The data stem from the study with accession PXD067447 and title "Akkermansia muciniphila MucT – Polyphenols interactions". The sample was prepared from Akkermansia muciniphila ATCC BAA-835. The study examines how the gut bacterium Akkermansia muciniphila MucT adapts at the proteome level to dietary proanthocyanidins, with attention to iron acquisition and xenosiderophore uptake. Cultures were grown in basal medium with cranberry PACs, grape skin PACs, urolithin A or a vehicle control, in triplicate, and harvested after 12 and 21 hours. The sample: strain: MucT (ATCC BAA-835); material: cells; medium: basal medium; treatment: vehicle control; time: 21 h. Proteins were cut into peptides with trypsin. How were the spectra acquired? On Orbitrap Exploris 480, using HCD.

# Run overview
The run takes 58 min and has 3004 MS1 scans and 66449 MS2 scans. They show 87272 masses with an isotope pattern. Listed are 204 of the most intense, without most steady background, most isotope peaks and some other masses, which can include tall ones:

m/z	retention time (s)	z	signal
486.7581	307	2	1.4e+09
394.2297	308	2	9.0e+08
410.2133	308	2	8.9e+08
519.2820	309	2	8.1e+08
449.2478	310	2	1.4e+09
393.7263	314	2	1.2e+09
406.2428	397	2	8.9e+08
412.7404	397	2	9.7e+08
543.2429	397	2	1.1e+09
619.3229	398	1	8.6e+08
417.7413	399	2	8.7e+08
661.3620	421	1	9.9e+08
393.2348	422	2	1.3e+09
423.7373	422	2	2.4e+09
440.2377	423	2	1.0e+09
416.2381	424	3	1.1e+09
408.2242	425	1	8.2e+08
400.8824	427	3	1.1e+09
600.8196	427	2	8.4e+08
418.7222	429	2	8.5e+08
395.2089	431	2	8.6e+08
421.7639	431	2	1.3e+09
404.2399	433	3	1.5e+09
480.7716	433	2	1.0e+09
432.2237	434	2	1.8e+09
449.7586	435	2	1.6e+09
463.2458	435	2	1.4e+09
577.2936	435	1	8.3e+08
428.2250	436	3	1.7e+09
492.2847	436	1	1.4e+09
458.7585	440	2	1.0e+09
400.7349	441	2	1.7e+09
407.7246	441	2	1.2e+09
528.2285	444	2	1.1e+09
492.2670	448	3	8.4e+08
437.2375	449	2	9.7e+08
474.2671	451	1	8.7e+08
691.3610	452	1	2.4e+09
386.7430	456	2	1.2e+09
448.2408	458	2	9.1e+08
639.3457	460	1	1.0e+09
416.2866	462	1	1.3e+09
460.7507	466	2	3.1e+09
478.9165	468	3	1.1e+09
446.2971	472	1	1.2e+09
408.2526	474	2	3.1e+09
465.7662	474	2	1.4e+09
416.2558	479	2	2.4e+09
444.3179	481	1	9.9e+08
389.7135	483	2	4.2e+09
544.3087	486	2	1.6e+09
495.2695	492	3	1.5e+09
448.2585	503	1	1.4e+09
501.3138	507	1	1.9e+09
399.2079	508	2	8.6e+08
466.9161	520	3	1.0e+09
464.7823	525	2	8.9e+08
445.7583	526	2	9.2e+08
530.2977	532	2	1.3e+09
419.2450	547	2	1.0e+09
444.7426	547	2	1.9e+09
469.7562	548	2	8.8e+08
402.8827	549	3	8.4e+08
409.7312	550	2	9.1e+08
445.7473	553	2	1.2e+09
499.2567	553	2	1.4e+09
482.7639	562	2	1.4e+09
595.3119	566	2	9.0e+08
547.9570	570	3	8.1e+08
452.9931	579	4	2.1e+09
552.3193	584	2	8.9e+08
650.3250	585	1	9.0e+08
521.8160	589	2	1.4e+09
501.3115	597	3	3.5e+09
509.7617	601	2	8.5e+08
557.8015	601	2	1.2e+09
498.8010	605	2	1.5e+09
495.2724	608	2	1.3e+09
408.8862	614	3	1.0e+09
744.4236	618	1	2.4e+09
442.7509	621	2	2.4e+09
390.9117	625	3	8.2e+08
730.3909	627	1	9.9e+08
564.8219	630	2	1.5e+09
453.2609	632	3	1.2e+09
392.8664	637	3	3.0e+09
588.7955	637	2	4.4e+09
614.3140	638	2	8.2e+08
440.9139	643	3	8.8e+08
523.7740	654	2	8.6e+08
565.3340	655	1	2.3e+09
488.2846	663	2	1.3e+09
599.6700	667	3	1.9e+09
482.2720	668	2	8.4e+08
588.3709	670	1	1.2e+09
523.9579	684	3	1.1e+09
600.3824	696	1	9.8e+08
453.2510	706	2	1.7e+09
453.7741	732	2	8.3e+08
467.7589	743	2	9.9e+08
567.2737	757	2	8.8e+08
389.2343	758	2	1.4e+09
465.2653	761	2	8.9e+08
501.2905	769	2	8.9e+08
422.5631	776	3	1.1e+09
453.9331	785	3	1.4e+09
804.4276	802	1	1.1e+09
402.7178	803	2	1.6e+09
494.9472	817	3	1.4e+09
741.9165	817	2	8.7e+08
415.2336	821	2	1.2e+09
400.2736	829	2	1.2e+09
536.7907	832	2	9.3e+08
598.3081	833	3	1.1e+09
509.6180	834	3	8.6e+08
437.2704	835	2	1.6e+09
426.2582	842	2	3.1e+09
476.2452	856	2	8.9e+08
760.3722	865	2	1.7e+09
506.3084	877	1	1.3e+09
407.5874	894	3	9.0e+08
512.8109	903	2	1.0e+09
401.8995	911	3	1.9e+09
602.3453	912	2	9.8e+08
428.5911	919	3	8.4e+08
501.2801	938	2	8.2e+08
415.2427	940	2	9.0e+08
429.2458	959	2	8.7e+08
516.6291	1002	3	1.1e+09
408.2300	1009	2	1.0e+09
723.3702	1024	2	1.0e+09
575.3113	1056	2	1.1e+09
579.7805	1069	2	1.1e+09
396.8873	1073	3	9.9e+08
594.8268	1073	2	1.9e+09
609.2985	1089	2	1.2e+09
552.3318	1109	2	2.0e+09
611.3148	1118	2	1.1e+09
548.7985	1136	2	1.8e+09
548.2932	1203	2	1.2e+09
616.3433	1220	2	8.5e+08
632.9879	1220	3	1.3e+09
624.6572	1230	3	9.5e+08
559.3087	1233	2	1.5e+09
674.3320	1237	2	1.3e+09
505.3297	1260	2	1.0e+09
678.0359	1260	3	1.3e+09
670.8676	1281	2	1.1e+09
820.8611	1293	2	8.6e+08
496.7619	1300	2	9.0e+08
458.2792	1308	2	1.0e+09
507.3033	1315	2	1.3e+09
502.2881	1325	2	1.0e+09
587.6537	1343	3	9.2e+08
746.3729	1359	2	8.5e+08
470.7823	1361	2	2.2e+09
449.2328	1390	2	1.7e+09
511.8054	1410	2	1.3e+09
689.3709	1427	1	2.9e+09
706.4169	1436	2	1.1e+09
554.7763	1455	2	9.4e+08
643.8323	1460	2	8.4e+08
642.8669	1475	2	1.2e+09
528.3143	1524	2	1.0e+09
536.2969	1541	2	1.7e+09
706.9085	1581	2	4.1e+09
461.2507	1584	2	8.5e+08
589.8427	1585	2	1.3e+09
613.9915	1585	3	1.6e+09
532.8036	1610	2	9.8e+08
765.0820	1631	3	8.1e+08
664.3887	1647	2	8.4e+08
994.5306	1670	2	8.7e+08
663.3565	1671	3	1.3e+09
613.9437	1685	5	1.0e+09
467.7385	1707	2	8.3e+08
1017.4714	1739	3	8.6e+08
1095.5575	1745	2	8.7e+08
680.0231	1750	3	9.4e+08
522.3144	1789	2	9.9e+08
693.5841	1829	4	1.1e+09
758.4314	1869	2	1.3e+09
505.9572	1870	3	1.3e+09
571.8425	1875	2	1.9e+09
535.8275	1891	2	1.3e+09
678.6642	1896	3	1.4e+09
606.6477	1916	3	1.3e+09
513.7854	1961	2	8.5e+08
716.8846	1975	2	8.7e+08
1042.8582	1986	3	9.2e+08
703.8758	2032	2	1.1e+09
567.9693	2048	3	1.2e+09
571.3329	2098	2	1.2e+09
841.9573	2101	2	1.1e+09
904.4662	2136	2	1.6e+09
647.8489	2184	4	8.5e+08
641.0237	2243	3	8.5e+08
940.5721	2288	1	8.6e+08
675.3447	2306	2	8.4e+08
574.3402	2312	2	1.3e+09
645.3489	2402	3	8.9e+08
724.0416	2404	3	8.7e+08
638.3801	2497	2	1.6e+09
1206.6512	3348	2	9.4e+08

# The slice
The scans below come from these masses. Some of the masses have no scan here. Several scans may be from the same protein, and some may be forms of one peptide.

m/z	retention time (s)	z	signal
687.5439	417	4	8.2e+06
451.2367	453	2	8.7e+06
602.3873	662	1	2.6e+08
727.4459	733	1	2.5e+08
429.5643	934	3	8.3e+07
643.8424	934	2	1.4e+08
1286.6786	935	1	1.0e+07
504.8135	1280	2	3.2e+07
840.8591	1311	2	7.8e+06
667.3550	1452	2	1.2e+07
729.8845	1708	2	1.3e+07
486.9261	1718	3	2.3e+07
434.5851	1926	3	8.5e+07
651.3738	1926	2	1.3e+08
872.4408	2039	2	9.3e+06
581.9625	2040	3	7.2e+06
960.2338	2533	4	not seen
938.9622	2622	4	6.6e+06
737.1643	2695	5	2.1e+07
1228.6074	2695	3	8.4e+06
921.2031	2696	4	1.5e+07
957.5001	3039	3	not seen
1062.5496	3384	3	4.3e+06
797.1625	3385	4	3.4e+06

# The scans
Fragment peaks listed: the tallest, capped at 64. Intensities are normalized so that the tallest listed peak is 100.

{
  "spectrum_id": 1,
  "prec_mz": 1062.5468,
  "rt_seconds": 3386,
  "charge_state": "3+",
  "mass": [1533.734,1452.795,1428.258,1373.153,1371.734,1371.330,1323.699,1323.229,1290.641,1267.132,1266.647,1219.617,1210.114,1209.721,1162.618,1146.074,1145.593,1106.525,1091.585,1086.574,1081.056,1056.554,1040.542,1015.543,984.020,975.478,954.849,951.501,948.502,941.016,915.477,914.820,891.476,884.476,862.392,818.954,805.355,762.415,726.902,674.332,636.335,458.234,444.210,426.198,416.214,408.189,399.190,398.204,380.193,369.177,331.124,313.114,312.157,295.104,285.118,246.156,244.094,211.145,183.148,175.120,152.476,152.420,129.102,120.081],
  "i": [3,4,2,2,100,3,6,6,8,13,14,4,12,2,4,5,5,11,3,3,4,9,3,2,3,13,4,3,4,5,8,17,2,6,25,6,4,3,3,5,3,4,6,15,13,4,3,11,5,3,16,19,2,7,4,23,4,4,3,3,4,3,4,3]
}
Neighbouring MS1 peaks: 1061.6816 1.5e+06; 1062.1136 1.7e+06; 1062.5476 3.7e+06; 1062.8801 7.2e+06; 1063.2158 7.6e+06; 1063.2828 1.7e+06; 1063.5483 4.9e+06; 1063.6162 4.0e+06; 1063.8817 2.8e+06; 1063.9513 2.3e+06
Peak identities: 175.12 [y1+ +R]; 246.16 [y2+ +A]; 458.23 [y4+ +PD]; 674.33 [y6+ +CL]; 805.36 [y7+ +M]; 862.39 [y8+ +G]; 975.48 [y9+ +L]; 1106.53 [y10+ +M]; 1219.62 [y11+ +L]; 1290.64 [y12+ +A]; 1533.73 [y15+ +GAD]; 951.50 [y18++ +RVL]; 1015.54 [y19++ +K]; 1081.06 [y20++ +M]; 1145.59 [y21++ +E]; 1210.11 [y22++ +E]; 1266.65 [y23++ +I]; 1371.73 [y25++ +PI]; 1428.26 [y26++ +I]; 244.09 [b3+ +EGG]; 331.12 [b4+ +S]; 444.21 [b5+ +I]; 948.50 [b18++]; 984.02 [b19++ +A]; 1040.54 [b20++ +L]; 1162.62 [b22++ +ML]; 313.11 [b4-H2O+]; 426.20 [b5-H2O+]; 636.34 [b7-H2O+]; 416.21 [a5+]; 1056.55 [p-H2O+++]; 183.15 [internal IP-CO]; 211.15 [internal IP]
Plausible peptides:
#1 EGGSIPIIEEMKRVLGADALMLGMCLPDAR (confidence 99%)

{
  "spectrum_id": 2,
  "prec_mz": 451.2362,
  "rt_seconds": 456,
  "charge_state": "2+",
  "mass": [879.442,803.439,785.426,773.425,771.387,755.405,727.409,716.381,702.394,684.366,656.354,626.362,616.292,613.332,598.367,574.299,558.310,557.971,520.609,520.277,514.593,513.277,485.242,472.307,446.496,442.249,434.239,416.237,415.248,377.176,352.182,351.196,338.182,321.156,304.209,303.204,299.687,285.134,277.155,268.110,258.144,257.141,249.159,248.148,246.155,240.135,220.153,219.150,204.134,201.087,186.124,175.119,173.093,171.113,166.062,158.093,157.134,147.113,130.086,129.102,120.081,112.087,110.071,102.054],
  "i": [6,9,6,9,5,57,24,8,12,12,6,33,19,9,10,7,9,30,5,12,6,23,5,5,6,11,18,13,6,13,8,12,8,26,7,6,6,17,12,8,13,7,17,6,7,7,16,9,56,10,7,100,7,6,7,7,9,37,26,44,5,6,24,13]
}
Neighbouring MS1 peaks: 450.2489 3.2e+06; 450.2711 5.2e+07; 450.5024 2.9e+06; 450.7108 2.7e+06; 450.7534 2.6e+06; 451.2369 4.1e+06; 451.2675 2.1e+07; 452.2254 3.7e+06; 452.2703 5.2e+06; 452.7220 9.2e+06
Peak identities: 175.12 [y1+ +R]; 351.20 [y6++]; 201.09 [b2+ +AE]; 158.09 [y1-NH3+]; 613.33 [y5-NH3+]; 684.37 [y6-NH3+]; 173.09 [a2+]; 102.05 [imm. E]; 112.09 [imm. R-NH3]
Plausible peptides:
#1 AEAMARPR (confidence 80%)

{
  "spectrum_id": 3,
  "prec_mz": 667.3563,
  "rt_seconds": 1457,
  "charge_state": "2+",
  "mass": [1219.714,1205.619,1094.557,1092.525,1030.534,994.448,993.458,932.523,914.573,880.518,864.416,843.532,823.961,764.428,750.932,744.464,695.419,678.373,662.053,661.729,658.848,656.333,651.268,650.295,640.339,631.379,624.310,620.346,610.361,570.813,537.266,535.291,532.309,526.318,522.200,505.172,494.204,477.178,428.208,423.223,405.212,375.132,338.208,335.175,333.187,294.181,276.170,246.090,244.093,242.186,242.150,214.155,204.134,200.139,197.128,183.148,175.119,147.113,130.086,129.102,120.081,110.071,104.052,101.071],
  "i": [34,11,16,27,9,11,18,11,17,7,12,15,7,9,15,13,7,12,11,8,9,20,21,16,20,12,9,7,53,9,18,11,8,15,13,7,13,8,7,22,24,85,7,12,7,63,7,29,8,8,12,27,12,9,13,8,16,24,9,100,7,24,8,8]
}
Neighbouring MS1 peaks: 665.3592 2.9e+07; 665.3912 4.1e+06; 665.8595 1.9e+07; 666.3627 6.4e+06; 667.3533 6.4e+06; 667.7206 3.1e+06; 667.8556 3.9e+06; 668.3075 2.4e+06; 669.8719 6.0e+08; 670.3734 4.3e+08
Peak identities: 147.11 [y1+ +K]; 204.13 [y2+ +G]; 335.18 [y3+ +M]; 864.42 [y8+]; 993.46 [y9+ +E]; 1092.53 [y10+ +V]; 1205.62 [y11+ +L]; 242.19 [b2+ +KL]; 129.10 [y1-H2O+]; 130.09 [y1-NH3+]; 658.85 [p-NH3++]; 104.05 [imm. M]
Plausible peptides:
#1 KLVETLAEDMGK (confidence 90%)
Likely co-fragmented peptide: FRNFLPPESAR [z=2] - 175.12 [y1+]; 333.19 [y3+]; 656.33 [y6+]; 678.37 [b5+]; 1030.53 [y9+]

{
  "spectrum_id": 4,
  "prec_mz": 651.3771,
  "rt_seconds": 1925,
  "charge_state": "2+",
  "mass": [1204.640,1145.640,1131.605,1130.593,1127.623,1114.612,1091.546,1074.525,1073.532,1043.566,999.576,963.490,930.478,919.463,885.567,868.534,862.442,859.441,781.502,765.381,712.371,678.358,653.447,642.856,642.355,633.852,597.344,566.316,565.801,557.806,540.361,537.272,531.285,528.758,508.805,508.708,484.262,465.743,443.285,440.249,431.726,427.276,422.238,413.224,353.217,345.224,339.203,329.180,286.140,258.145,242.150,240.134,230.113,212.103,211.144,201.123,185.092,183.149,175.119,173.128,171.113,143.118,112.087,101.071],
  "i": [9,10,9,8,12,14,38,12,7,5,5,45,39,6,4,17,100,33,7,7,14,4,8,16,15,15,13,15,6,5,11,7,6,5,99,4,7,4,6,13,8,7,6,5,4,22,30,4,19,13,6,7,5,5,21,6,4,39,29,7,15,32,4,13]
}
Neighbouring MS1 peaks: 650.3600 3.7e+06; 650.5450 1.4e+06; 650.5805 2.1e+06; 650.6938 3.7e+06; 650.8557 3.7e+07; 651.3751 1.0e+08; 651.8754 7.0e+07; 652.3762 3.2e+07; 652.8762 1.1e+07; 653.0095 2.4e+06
Peak identities: 175.12 [y1+ +R]; 885.57 [y7+]; 443.29 [y7++]; 508.81 [y8++ +M]; 566.32 [y9++ +D]; 171.11 [b2+ +GI]; 286.14 [b3+ +D]; 1127.62 [b10+]; 427.28 [y3-NH3+]; 540.36 [y4-NH3+]; 653.45 [y5-NH3+]; 781.50 [y6-NH3+]; 868.53 [y7-NH3+]; 999.58 [y8-NH3+]; 1114.61 [y9-NH3+]; 557.81 [y9-NH3++]; 143.12 [a2+]; 258.15 [a3+]; 642.86 [p-NH3++]; 329.18 [internal SQI]; 101.07 [imm. Q]; 112.09 [imm. R-NH3]
Plausible peptides:
#1 GIDMSQILLRR (confidence 90%)
Likely co-fragmented peptide: GLSIAFDLATHR [z=2] - 413.22 [y3+]; 484.26 [y4+]; 597.34 [y5+]; 712.37 [y6+]; 859.44 [y7+]; 930.48 [y8+]; 1043.57 [y9+]; 1130.59 [y10+]

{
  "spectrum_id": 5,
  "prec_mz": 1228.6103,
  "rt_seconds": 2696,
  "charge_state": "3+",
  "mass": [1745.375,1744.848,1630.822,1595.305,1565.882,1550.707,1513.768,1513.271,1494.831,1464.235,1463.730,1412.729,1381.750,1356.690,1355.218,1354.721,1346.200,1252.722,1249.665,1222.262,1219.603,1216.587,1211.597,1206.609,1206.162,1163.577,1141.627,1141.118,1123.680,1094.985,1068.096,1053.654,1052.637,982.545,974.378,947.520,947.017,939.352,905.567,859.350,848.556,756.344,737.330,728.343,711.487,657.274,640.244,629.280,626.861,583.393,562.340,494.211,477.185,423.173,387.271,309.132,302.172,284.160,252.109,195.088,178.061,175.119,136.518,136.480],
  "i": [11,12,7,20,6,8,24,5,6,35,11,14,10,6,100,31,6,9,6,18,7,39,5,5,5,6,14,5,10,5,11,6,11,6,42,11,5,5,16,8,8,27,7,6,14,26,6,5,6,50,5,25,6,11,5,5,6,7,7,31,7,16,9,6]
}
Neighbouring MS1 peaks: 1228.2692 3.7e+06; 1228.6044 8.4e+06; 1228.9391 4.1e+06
Peak identities: 175.12 [y1+ +R]; 387.27 [y3+ +LV]; 583.39 [y5+ +PV]; 711.49 [y6+ +K]; 848.56 [y7+ +H]; 905.57 [y8+ +G]; 1052.64 [y9+ +F]; 1123.68 [y10+ +A]; 562.34 [y10++]; 1252.72 [y11+ +E]; 626.86 [y11++]; 1381.75 [y12+ +E]; 1494.83 [y13+ +L]; 1565.88 [y14+ +A]; 947.52 [y17++ +AQ(+0.98)Q]; 1068.10 [y20++ +GLA]; 1141.63 [y21++ +F]; 1206.16 [y22++ +E]; 1249.67 [y23++ +S]; 1355.22 [y25++ +PN]; 1412.73 [y26++ +D]; 1464.24 [y27++ +C]; 1513.77 [y28++ +V]; 1595.31 [y29++ +Y]; 1630.82 [y30++ +A]; 1744.85 [y33++ +GGN]; 1163.58 [y33+++]; 195.09 [b2+ +GH]; 252.11 [b3+ +G]; 309.13 [b4+ +G]; 423.17 [b5+ +N]; 494.21 [b6+ +A]; 657.27 [b7+ +Y]; 756.34 [b8+ +V]; 859.35 [b9+ +C]; 974.38 [b10+ +D]; 1094.99 [b22++]; 1550.71 [b30++]; 1346.20 [y25-H2O++]; 477.19 [b6-NH3+]; 640.24 [b7-NH3+]; 629.28 [a7+]; 728.34 [a8+]; 1222.26 [p-H2O+++]
Plausible peptides:
#1 GHGGNAYVCDPNSEFGLAAQ(+0.98)QALEEAFGHKPVLVR via the M+1 peak (confidence 30%)
#2 GHGGNAYVCDPN(+0.98)SEFGLAAQQALEEAFGHKPVLVR via the M+1 peak (confidence 30%)
#3 GHGGNAYVCDPNSEFGLAAQQ(+0.98)ALEEAFGHKPVLVR via the M+1 peak (confidence 25%)

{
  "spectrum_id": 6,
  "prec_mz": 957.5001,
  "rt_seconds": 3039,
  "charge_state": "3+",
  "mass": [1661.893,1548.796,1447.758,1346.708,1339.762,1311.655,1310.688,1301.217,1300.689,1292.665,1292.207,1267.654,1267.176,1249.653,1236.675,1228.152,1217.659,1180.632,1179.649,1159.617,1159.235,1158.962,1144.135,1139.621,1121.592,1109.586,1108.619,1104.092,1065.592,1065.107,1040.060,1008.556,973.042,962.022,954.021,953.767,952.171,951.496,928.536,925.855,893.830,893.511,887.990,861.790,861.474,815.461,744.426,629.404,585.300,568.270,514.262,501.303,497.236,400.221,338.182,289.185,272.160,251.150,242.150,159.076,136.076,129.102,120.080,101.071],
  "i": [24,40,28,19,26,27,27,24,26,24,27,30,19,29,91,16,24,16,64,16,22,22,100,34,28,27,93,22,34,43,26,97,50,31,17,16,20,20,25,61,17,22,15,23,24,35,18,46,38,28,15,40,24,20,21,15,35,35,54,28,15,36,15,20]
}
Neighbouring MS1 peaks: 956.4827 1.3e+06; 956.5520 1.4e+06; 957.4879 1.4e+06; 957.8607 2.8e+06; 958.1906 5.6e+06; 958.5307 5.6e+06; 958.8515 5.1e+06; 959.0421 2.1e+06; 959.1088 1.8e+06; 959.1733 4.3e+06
Peak identities: 1040.06 [y18++]; 1267.18 [y22++]; 1310.69 [y23++ +S]; 251.15 [b2+ +IH]; 338.18 [b3+ +S]; 568.27 [b10++]; 951.50 [p-H2O+++]; 101.07 [imm. Q]; 120.08 [imm. F]
Plausible peptides:
#1 IHSPNENFPVDLFSKGIDMSQILLR (confidence 60%)

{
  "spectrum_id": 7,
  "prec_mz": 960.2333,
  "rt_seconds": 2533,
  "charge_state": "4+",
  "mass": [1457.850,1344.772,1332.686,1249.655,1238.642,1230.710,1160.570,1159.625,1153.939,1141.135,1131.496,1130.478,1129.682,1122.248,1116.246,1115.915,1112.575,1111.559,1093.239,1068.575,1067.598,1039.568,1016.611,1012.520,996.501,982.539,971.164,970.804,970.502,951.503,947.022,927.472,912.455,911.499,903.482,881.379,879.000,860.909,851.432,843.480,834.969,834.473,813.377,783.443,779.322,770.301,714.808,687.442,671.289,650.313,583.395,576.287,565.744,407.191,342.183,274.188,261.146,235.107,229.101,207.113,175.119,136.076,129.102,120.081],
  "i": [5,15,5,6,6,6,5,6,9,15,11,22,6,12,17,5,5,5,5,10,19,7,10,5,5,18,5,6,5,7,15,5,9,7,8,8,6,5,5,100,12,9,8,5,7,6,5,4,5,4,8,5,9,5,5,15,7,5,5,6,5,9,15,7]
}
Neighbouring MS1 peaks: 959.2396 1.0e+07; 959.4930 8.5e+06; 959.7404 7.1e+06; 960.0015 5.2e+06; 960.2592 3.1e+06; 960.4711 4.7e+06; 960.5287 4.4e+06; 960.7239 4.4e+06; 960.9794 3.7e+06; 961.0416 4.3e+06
Peak identities: 175.12 [y1+ +R]; 274.19 [y2+ +V]; 583.40 [y5+ +PVL]; 783.44 [y14++]; 911.50 [y16++ +QQ]; 947.02 [y17++ +A]; 982.54 [y18++ +A]; 1067.60 [y20++ +GL]; 1141.14 [y21++ +F]; 903.48 [y25+++]; 650.31 [b7+]; 813.38 [b8+ +Y]; 407.19 [b8++]; 912.46 [b9+ +V]; 1130.48 [b11+ +CD]; 565.74 [b11++]; 671.29 [b13++ +PN]; 714.81 [b14++ +S]; 779.32 [b15++ +E]; 881.38 [b17++ +FG]; 120.08 [imm. F]; 136.08 [imm. Y]
Plausible peptides:
#1 RGHGGNAYVCDPNSEFGLAAQQALEEAFGHKPVLVR (confidence 90%)
Likely co-fragmented peptide: YAPMLNTLSLEGLLKEK [z=2] - 235.11 [b2+]; 576.29 [b5+]; 687.44 [y6+]; 1129.68 [y10+]; 1344.77 [y12+]; 1457.85 [y13+]

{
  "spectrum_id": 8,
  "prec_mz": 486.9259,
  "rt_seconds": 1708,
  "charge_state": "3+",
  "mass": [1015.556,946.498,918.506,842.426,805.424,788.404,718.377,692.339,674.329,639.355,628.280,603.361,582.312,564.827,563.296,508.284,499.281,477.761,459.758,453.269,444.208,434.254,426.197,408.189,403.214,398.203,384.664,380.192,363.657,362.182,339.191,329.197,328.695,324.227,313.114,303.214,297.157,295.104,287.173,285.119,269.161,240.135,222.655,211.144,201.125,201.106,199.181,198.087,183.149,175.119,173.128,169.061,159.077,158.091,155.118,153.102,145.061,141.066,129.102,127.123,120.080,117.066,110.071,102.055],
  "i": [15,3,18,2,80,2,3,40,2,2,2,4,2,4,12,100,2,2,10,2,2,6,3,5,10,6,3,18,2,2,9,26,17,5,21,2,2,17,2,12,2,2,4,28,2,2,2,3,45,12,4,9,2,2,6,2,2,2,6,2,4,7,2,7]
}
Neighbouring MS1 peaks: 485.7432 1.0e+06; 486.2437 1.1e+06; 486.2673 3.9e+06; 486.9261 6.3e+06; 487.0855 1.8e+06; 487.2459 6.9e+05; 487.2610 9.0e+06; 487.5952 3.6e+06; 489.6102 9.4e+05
Compared with scan 1, the neutral mass is about 1726.86 Da lighter. Shared peaks include that scan's b5+ and y1+. Shifted by that mass, divided by the ion's charge: scan 1's y23++ to 403.21 (y6++ here), y26++ to 564.83 (y9++ here).
Peak identities: 175.12 [y1+ +R]; 303.21 [y2+ +K]; 434.25 [y3+ +M]; 563.30 [y4+ +E]; 692.34 [y5+ +E]; 805.42 [y6+ +I]; 403.21 [y6++]; 918.51 [y7+ +I]; 459.76 [y7++]; 1015.56 [y8+ +P]; 508.28 [y8++]; 564.83 [y9++ +I]; 444.21 [b5+]; 158.09 [y1-NH3+]; 674.33 [y5-H2O+]; 788.40 [y6-NH3+]; 499.28 [y8-H2O++]; 169.06 [b2-H2O+]; 313.11 [b4-H2O+]; 426.20 [b5-H2O+]; 102.06 [a1+]; 159.08 [a2+]; 117.07 [internal GS-CO]; 145.06 [internal GS]; 173.13 [internal SI-CO]; 183.15 [internal IP-CO]; 201.13 [internal SI]; 211.14 [internal IP]; 324.23 [internal IPI]; 453.27 [internal PIIE]; 582.31 [internal PIIEE]
Plausible peptides:
#1 EGGSIPIIEEMKR (confidence 99%)

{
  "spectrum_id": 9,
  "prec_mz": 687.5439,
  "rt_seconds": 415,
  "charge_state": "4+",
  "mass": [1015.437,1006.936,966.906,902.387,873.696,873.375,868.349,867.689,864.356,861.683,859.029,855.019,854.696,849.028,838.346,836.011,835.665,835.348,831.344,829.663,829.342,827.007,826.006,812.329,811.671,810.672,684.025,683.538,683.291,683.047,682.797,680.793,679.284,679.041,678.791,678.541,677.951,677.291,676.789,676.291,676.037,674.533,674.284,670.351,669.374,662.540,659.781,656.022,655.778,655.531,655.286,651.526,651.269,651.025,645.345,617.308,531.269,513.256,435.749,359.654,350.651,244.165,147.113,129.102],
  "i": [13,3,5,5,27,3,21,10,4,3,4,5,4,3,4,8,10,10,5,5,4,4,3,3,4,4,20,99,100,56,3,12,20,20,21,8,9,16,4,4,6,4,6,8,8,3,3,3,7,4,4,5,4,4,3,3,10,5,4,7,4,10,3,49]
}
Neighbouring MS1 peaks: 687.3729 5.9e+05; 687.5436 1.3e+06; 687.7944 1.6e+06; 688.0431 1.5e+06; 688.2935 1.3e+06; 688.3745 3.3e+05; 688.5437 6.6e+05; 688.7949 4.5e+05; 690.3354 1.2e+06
Peak identities: -
Plausible peptides: unknown

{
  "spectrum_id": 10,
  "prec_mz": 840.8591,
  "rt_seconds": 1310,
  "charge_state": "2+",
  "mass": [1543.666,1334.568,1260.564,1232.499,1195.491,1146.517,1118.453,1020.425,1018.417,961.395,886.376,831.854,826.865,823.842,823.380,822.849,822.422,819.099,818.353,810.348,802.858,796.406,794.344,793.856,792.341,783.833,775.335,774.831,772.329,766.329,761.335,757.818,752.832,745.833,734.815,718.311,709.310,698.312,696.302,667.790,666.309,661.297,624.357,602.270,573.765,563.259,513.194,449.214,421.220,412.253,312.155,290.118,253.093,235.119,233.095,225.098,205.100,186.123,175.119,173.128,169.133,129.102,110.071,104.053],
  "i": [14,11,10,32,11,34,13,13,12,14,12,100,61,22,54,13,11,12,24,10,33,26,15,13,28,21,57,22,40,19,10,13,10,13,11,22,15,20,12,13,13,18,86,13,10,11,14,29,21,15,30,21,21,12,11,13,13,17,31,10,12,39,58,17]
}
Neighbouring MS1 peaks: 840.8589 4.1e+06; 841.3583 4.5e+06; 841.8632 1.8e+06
Peak identities: -
Plausible peptides: not identified

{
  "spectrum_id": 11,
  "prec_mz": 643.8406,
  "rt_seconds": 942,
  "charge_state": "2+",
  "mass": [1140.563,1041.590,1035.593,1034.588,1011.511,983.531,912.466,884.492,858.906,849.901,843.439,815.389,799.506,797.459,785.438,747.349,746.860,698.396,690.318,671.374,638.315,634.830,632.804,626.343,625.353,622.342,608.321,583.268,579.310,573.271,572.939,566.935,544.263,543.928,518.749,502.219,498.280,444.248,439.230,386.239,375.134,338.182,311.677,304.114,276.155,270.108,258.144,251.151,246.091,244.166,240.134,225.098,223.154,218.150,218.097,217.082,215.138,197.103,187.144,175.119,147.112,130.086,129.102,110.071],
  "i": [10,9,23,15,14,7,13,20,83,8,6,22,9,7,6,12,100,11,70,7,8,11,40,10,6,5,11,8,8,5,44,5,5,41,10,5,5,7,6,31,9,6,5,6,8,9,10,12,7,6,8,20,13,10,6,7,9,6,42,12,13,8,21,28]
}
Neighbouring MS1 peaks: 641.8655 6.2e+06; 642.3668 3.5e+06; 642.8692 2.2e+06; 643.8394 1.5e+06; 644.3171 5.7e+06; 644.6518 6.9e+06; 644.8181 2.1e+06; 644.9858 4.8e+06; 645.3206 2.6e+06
Peak identities: 175.12 [y1+ +R]; 498.28 [y4+ +HVS]; 698.40 [y6+ +TV]; 797.46 [y7+ +V]; 884.49 [y8+ +S]; 217.08 [b2+ +TD]; 304.11 [b3+ +S]; 634.83 [p-H2O++]; 110.07 [imm. H]
Plausible peptides:
#1 TDSVSVTVHVSR (confidence 99%)

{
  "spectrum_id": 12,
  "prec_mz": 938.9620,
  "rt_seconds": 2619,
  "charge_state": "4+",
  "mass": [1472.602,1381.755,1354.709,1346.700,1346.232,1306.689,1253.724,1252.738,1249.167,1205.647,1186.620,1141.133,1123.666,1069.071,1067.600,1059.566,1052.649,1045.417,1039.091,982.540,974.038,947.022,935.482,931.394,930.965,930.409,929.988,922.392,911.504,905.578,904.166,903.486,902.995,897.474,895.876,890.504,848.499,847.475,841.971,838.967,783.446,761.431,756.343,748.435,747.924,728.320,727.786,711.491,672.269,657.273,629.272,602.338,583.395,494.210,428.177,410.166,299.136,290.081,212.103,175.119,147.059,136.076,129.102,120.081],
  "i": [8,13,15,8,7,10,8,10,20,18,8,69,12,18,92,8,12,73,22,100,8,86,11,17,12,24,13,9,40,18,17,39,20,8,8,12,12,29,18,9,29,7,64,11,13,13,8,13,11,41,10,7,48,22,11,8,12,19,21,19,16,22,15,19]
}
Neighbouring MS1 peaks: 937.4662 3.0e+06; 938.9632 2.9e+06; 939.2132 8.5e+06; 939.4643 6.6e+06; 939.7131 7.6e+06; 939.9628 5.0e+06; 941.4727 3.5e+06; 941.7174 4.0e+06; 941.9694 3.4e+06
Against scan 7, this peptide measures about 85.09 Da lighter. Shared peaks include scan 7's y5+, y14++, y16++, y17++, y18++, y20++, y21++ and y25+++. Shifted by that mass, divided by the ion's charge: that scan's b14++ to 672.27 (b13++ here).
Peak identities: 175.12 [y1+ +R]; 583.40 [y5+]; 711.49 [y6+ +K]; 905.58 [y8+ +GH]; 1052.65 [y9+ +F]; 1123.67 [y10+ +A]; 1252.74 [y11+ +E]; 1381.76 [y12+ +E]; 747.92 [y13++ +L]; 783.45 [y14++ +A]; 847.48 [y15++ +Q]; 911.50 [y16++ +Q]; 947.02 [y17++ +A]; 982.54 [y18++ +A]; 1039.09 [y19++ +L]; 1067.60 [y20++ +G]; 1141.13 [y21++ +F]; 1205.65 [y22++ +E]; 1249.17 [y23++ +S]; 1354.71 [y25++ +PN]; 903.49 [y25+++]; 494.21 [b6+]; 657.27 [b7+ +Y]; 756.34 [b8+ +V]; 1045.42 [b10+ +C(+71.04)D]; 672.27 [b13++ +PNS]; 1472.60 [b14+ +E]; 838.97 [y15-NH3++]; 903.00 [y16-NH3++]; 974.04 [y18-NH3++]; 727.79 [b14-H2O++]; 922.39 [b18-NH3++]; 212.10 [internal PN]; 290.08 [internal C(+71.04)D]; 299.14 [internal PNS]; 428.18 [internal PNSE]; 120.08 [imm. F]; 136.08 [imm. Y]
Plausible peptides:
#1 GHGGNAYVC(+71.04)DPNSEFGLAAQQALEEAFGHKPVLVR (confidence 75%)

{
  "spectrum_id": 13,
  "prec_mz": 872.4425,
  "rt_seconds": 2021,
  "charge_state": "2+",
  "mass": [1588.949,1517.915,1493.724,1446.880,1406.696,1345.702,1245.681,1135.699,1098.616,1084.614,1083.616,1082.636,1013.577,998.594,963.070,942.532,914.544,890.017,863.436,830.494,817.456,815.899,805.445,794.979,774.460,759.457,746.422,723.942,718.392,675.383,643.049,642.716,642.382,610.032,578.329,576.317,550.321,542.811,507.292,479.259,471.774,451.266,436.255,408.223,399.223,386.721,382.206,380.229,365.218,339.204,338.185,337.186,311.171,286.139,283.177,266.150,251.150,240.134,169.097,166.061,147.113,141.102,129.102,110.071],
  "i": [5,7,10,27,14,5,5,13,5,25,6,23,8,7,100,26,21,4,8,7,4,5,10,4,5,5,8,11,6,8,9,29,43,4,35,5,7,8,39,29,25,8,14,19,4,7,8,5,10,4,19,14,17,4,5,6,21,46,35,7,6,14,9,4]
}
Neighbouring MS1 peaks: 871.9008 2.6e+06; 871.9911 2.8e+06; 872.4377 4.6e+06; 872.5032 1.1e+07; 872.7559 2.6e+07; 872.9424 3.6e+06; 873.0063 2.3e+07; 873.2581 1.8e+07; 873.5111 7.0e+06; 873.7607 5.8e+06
Peak identities: 147.11 [y1+ +K]; 805.45 [y7+]; 1406.70 [y12+]; 1493.72 [y13+ +S]; 815.90 [y14++ +H]; 251.15 [b2+ +IH]; 338.19 [b3+ +S]; 129.10 [y1-H2O+]; 863.44 [p-H2O++]; 110.07 [imm. H]
Plausible peptides:
#1 IHSPNENFPVDLFSK (confidence 90%)
Likely co-fragmented peptide: APAAPAVPPVAAAPAAPAAPPAAAAPTIPLRPAGLGGGIK [z=4] - 169.10 [b2+]; 240.13 [b3+]; 311.17 [b4+]; 408.22 [b5+]; 479.26 [b6+]; 578.33 [b7+]; 675.38 [b8+]; 1013.58 [b12+]; 1084.61 [b13+]; 1135.70 [y12+]; 1446.88 [y15+]; 1517.92 [y16+]; 1588.95 [y17+]

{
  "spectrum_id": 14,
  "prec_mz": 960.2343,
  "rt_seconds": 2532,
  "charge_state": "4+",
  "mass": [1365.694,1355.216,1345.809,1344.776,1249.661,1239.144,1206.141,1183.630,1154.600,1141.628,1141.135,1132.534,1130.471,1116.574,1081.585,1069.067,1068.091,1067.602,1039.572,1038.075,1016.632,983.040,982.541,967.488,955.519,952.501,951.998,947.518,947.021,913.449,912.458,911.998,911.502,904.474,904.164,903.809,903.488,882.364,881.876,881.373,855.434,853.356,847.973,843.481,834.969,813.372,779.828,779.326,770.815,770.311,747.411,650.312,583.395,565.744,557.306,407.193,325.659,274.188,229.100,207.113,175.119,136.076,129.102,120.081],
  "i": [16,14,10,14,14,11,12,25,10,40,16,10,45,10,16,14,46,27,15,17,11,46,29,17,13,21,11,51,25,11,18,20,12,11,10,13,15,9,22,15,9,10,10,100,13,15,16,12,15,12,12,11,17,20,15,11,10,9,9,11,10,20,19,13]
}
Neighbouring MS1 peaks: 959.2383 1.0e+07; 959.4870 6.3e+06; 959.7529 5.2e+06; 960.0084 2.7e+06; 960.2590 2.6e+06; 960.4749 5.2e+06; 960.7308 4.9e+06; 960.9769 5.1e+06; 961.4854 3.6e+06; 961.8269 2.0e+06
The same precursor as scan 7 and at about the same time. Shared peaks include that scan's y2+, y5+, y16++, y17++, y18++, y20++, y21++ and y25+++.
Peak identities: 175.12 [y1+ +R]; 274.19 [y2+ +V]; 583.40 [y5+ +PVL]; 911.50 [y16++]; 947.02 [y17++ +A]; 982.54 [y18++ +A]; 1067.60 [y20++ +GL]; 1141.14 [y21++ +F]; 903.49 [y25+++]; 650.31 [b7+]; 325.66 [b7++]; 813.37 [b8+ +Y]; 407.19 [b8++]; 1130.47 [b11+ +VCD]; 565.74 [b11++]; 779.33 [b15++]; 881.37 [b17++ +FG]; 770.82 [b15-NH3++]; 120.08 [imm. F]; 136.08 [imm. Y]; 779.83 [b15++ 13C]; 881.88 [b17++ 13C]; 912.00 [y16++ 13C]; 947.52 [y17++ 13C]; 983.04 [y18++ 13C]; 1141.63 [y21++ 13C]
Plausible peptides:
#1 RGHGGNAYVCDPNSEFGLAAQQALEEAFGHKPVLVR (confidence 90%)

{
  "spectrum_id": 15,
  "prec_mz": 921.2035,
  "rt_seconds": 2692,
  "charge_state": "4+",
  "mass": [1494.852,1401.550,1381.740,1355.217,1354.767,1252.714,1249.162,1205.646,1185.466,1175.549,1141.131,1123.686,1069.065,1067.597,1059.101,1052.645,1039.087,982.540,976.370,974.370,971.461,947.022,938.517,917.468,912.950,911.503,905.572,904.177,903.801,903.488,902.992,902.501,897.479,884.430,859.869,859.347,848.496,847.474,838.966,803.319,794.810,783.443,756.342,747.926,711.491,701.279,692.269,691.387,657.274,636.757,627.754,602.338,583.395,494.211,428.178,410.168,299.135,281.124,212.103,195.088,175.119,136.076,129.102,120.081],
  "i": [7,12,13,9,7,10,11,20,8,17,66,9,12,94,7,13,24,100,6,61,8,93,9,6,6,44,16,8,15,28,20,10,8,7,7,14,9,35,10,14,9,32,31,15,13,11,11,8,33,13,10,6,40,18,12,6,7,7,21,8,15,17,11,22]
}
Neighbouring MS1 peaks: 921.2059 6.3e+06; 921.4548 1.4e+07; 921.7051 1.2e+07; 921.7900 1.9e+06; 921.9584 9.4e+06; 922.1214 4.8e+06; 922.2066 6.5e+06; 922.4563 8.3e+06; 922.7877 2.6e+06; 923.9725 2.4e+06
Compared with scan 7, the neutral mass is about 156.12 Da lighter. The peaks in common include that scan's y5+, y14++, y16++, y17++, y18++, y20++, y21++ and y25+++. Shifted by that mass, divided by the ion's charge: scan 7's b8+ to 657.27 (b7+ here), b9+ to 756.34 (b8+ here), b11+ to 974.37 (b10+ here), b14++ to 636.76 (b13++ here), b15++ to 701.28 (b14++ here).
Peak identities: 175.12 [y1+ +R]; 583.40 [y5+]; 711.49 [y6+ +K]; 905.57 [y8+ +GH]; 1052.65 [y9+ +F]; 1123.69 [y10+ +A]; 1252.71 [y11+ +E]; 1381.74 [y12+ +E]; 691.39 [y12++]; 1494.85 [y13+ +L]; 747.93 [y13++]; 783.44 [y14++ +A]; 847.47 [y15++ +Q]; 911.50 [y16++ +Q]; 947.02 [y17++ +A]; 982.54 [y18++ +A]; 1039.09 [y19++ +L]; 1067.60 [y20++ +G]; 1141.13 [y21++ +F]; 1205.65 [y22++ +E]; 1249.16 [y23++ +S]; 903.49 [y25+++ +PN]; 195.09 [b2+ +GH]; 494.21 [b6+]; 657.27 [b7+ +Y]; 756.34 [b8+ +V]; 859.35 [b9+ +C]; 974.37 [b10+ +D]; 1185.47 [b12+ +PN]; 636.76 [b13++ +S]; 1401.55 [b14+ +E]; 701.28 [b14++]; 803.32 [b16++ +FG]; 859.87 [b17++ +L]; 838.97 [y15-NH3++]; 902.50 [y16-H2O++]; 902.99 [y16-NH3++]; 938.52 [y17-NH3++]; 627.75 [b13-H2O++]; 692.27 [b14-H2O++]; 794.81 [b16-NH3++]; 212.10 [internal PN]; 281.12 [internal PNS-H2O]; 299.14 [internal PNS]; 428.18 [internal PNSE]; 120.08 [imm. F]; 136.08 [imm. Y]
Plausible peptides:
#1 GHGGNAYVCDPNSEFGLAAQQALEEAFGHKPVLVR (confidence 99%)

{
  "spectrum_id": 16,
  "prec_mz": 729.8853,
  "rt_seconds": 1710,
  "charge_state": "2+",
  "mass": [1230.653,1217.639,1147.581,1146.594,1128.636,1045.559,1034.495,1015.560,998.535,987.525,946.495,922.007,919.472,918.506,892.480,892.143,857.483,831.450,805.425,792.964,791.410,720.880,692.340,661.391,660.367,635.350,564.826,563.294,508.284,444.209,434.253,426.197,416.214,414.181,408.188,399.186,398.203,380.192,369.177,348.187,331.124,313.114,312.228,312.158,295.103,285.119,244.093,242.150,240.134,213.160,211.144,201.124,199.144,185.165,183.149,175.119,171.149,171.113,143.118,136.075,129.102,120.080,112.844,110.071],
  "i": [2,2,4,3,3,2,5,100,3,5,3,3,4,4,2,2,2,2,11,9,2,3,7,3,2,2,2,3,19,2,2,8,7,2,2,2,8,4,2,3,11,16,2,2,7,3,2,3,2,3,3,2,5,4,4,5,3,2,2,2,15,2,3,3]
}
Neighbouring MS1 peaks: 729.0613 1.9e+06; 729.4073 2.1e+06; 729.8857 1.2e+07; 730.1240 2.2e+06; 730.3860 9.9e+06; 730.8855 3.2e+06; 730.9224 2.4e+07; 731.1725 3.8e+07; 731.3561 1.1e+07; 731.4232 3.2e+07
The same neutral mass as scan 8, in a different charge state and at about the same time. The peaks in common include that scan's y3+, y4+, y5+, y6+, y7+, y8+, y8++ and y9++.
Peak identities: 175.12 [y1+ +R]; 434.25 [y3+ +MK]; 563.29 [y4+ +E]; 692.34 [y5+ +E]; 805.43 [y6+ +I]; 918.51 [y7+ +I]; 1015.56 [y8+ +P]; 508.28 [y8++]; 1128.64 [y9+ +I]; 564.83 [y9++]; 244.09 [b3+ +EGG]; 331.12 [b4+ +S]; 444.21 [b5+ +I]; 998.54 [y8-NH3+]; 313.11 [b4-H2O+]; 426.20 [b5-H2O+]; 416.21 [a5+]; 720.88 [p-H2O++]; 183.15 [internal IP-CO]; 201.12 [internal SI]; 211.14 [internal IP]
Plausible peptides:
#1 EGGSIPIIEEMKR (confidence 99%)
Likely co-fragmented peptide: GLAAEENLSLISNK [z=2] - 171.11 [b2+]; 242.15 [b3+]; 348.19 [y3+]; 661.39 [y6+]; 1146.59 [y10+]; 1217.64 [y11+]

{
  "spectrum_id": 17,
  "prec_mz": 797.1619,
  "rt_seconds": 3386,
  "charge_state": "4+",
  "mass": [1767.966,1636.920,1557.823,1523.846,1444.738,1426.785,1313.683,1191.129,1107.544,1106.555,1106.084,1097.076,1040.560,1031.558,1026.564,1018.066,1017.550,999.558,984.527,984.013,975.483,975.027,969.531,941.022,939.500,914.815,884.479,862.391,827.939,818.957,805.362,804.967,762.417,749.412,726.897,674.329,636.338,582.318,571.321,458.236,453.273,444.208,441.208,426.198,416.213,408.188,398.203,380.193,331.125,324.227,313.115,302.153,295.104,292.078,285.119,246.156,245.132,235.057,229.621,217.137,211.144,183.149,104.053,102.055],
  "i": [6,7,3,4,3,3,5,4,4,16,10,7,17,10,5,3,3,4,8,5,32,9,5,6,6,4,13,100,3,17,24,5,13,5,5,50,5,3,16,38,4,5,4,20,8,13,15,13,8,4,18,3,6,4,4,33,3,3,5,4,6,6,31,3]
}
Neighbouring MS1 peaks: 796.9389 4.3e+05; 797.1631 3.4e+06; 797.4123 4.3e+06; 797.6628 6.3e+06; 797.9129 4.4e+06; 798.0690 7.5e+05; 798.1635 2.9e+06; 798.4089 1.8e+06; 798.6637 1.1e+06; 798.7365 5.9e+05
The same neutral mass as scan 1, in a different charge state and at about the same time. Shared peaks include scan 1's b19++, b20++, y2+, y4+, y6+, y7+, y8+ and y9+.
Peak identities: 246.16 [y2+ +AR]; 458.24 [y4+ +PD]; 229.62 [y4++]; 571.32 [y5+ +L]; 674.33 [y6+ +C]; 805.36 [y7+ +M]; 862.39 [y8+ +G]; 975.48 [y9+ +L]; 914.82 [y25+++]; 331.13 [b4+]; 444.21 [b5+ +I]; 984.01 [b19++]; 1040.56 [b20++ +L]; 1106.08 [b21++ +M]; 1191.13 [b23++ +LG]; 441.21 [y4-NH3+]; 313.12 [b4-H2O+]; 426.20 [b5-H2O+]; 636.34 [b7-H2O+]; 749.41 [b8-H2O+]; 939.50 [b18-H2O++]; 1031.56 [b20-H2O++]; 1097.08 [b21-H2O++]; 102.06 [a1+]; 416.21 [a5+]; 183.15 [internal IP-CO]; 211.14 [internal IP]; 217.14 [internal LM-CO]; 235.06 [internal MC]; 245.13 [internal LM]; 292.08 [internal GMC]; 302.15 [internal MLG]; 324.23 [internal IPI]; 453.27 [internal PIIE]; 104.05 [imm. M]
Plausible peptides:
#1 EGGSIPIIEEMKRVLGADALMLGMCLPDAR (confidence 90%)

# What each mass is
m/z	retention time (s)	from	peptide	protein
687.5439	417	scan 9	unknown	-
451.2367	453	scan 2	AEAMARPR (uncertain)	phosphoglycolate phosphatase (B2UL11), if the peptide is right
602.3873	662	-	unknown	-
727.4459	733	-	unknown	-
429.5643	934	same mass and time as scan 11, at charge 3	TDSVSVTVHVSR	phosphoglycolate phosphatase (B2UL11)
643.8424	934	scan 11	TDSVSVTVHVSR	phosphoglycolate phosphatase (B2UL11)
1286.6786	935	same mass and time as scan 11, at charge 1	TDSVSVTVHVSR	phosphoglycolate phosphatase (B2UL11)
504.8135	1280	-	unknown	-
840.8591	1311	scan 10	unknown	-
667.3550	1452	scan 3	KLVETLAEDMGK	phosphoglycolate phosphatase (B2UL11)
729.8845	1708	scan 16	EGGSIPIIEEMKR	Peptidase M20 (B2UMM1)
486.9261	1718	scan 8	EGGSIPIIEEMKR	Peptidase M20 (B2UMM1)
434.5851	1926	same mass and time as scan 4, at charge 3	GIDMSQILLRR	Peptidase M20 (B2UMM1)
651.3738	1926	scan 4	GIDMSQILLRR	Peptidase M20 (B2UMM1)
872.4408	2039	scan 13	IHSPNENFPVDLFSK	Peptidase M20 (B2UMM1)
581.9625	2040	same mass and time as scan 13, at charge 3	IHSPNENFPVDLFSK	Peptidase M20 (B2UMM1)
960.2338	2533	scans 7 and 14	RGHGGNAYVCDPNSEFGLAAQQALEEAFGHKPVLVR	Peptidase M20 (B2UMM1)
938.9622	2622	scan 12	GHGGNAYVC(+71.04)DPNSEFGLAAQQALEEAFGHKPVLVR (uncertain)	Peptidase M20 (B2UMM1), if the peptide is right
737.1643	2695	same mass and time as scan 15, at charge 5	GHGGNAYVCDPNSEFGLAAQQALEEAFGHKPVLVR	Peptidase M20 (B2UMM1)
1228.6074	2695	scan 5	GHGGNAYVCDPNSEFGLAAQ(+0.98)QALEEAFGHKPVLVR via the M+1 peak (uncertain)	Peptidase M20 (B2UMM1)
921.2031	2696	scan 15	GHGGNAYVCDPNSEFGLAAQQALEEAFGHKPVLVR	Peptidase M20 (B2UMM1)
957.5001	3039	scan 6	IHSPNENFPVDLFSKGIDMSQILLR (uncertain)	Peptidase M20 (B2UMM1), if the peptide is right
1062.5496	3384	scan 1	EGGSIPIIEEMKRVLGADALMLGMCLPDAR	Peptidase M20 (B2UMM1)
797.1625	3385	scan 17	EGGSIPIIEEMKRVLGADALMLGMCLPDAR	Peptidase M20 (B2UMM1)

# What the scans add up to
- Scans 1, 4, 5, 7, 8, 13, 14, 15, 16 and 17: 6 peptides of Peptidase M20 (Amuc_1759, B2UMM1). These scans cover residues 368-459 of its 465 residues. Scans 6 and 12 may belong here too.
- Scans 3 and 11: 2 peptides of phosphoglycolate phosphatase (Amuc_1462, B2UL11). These scans cover residues 283-294 and 317-328 of its 330 residues. Scan 2 may belong here too.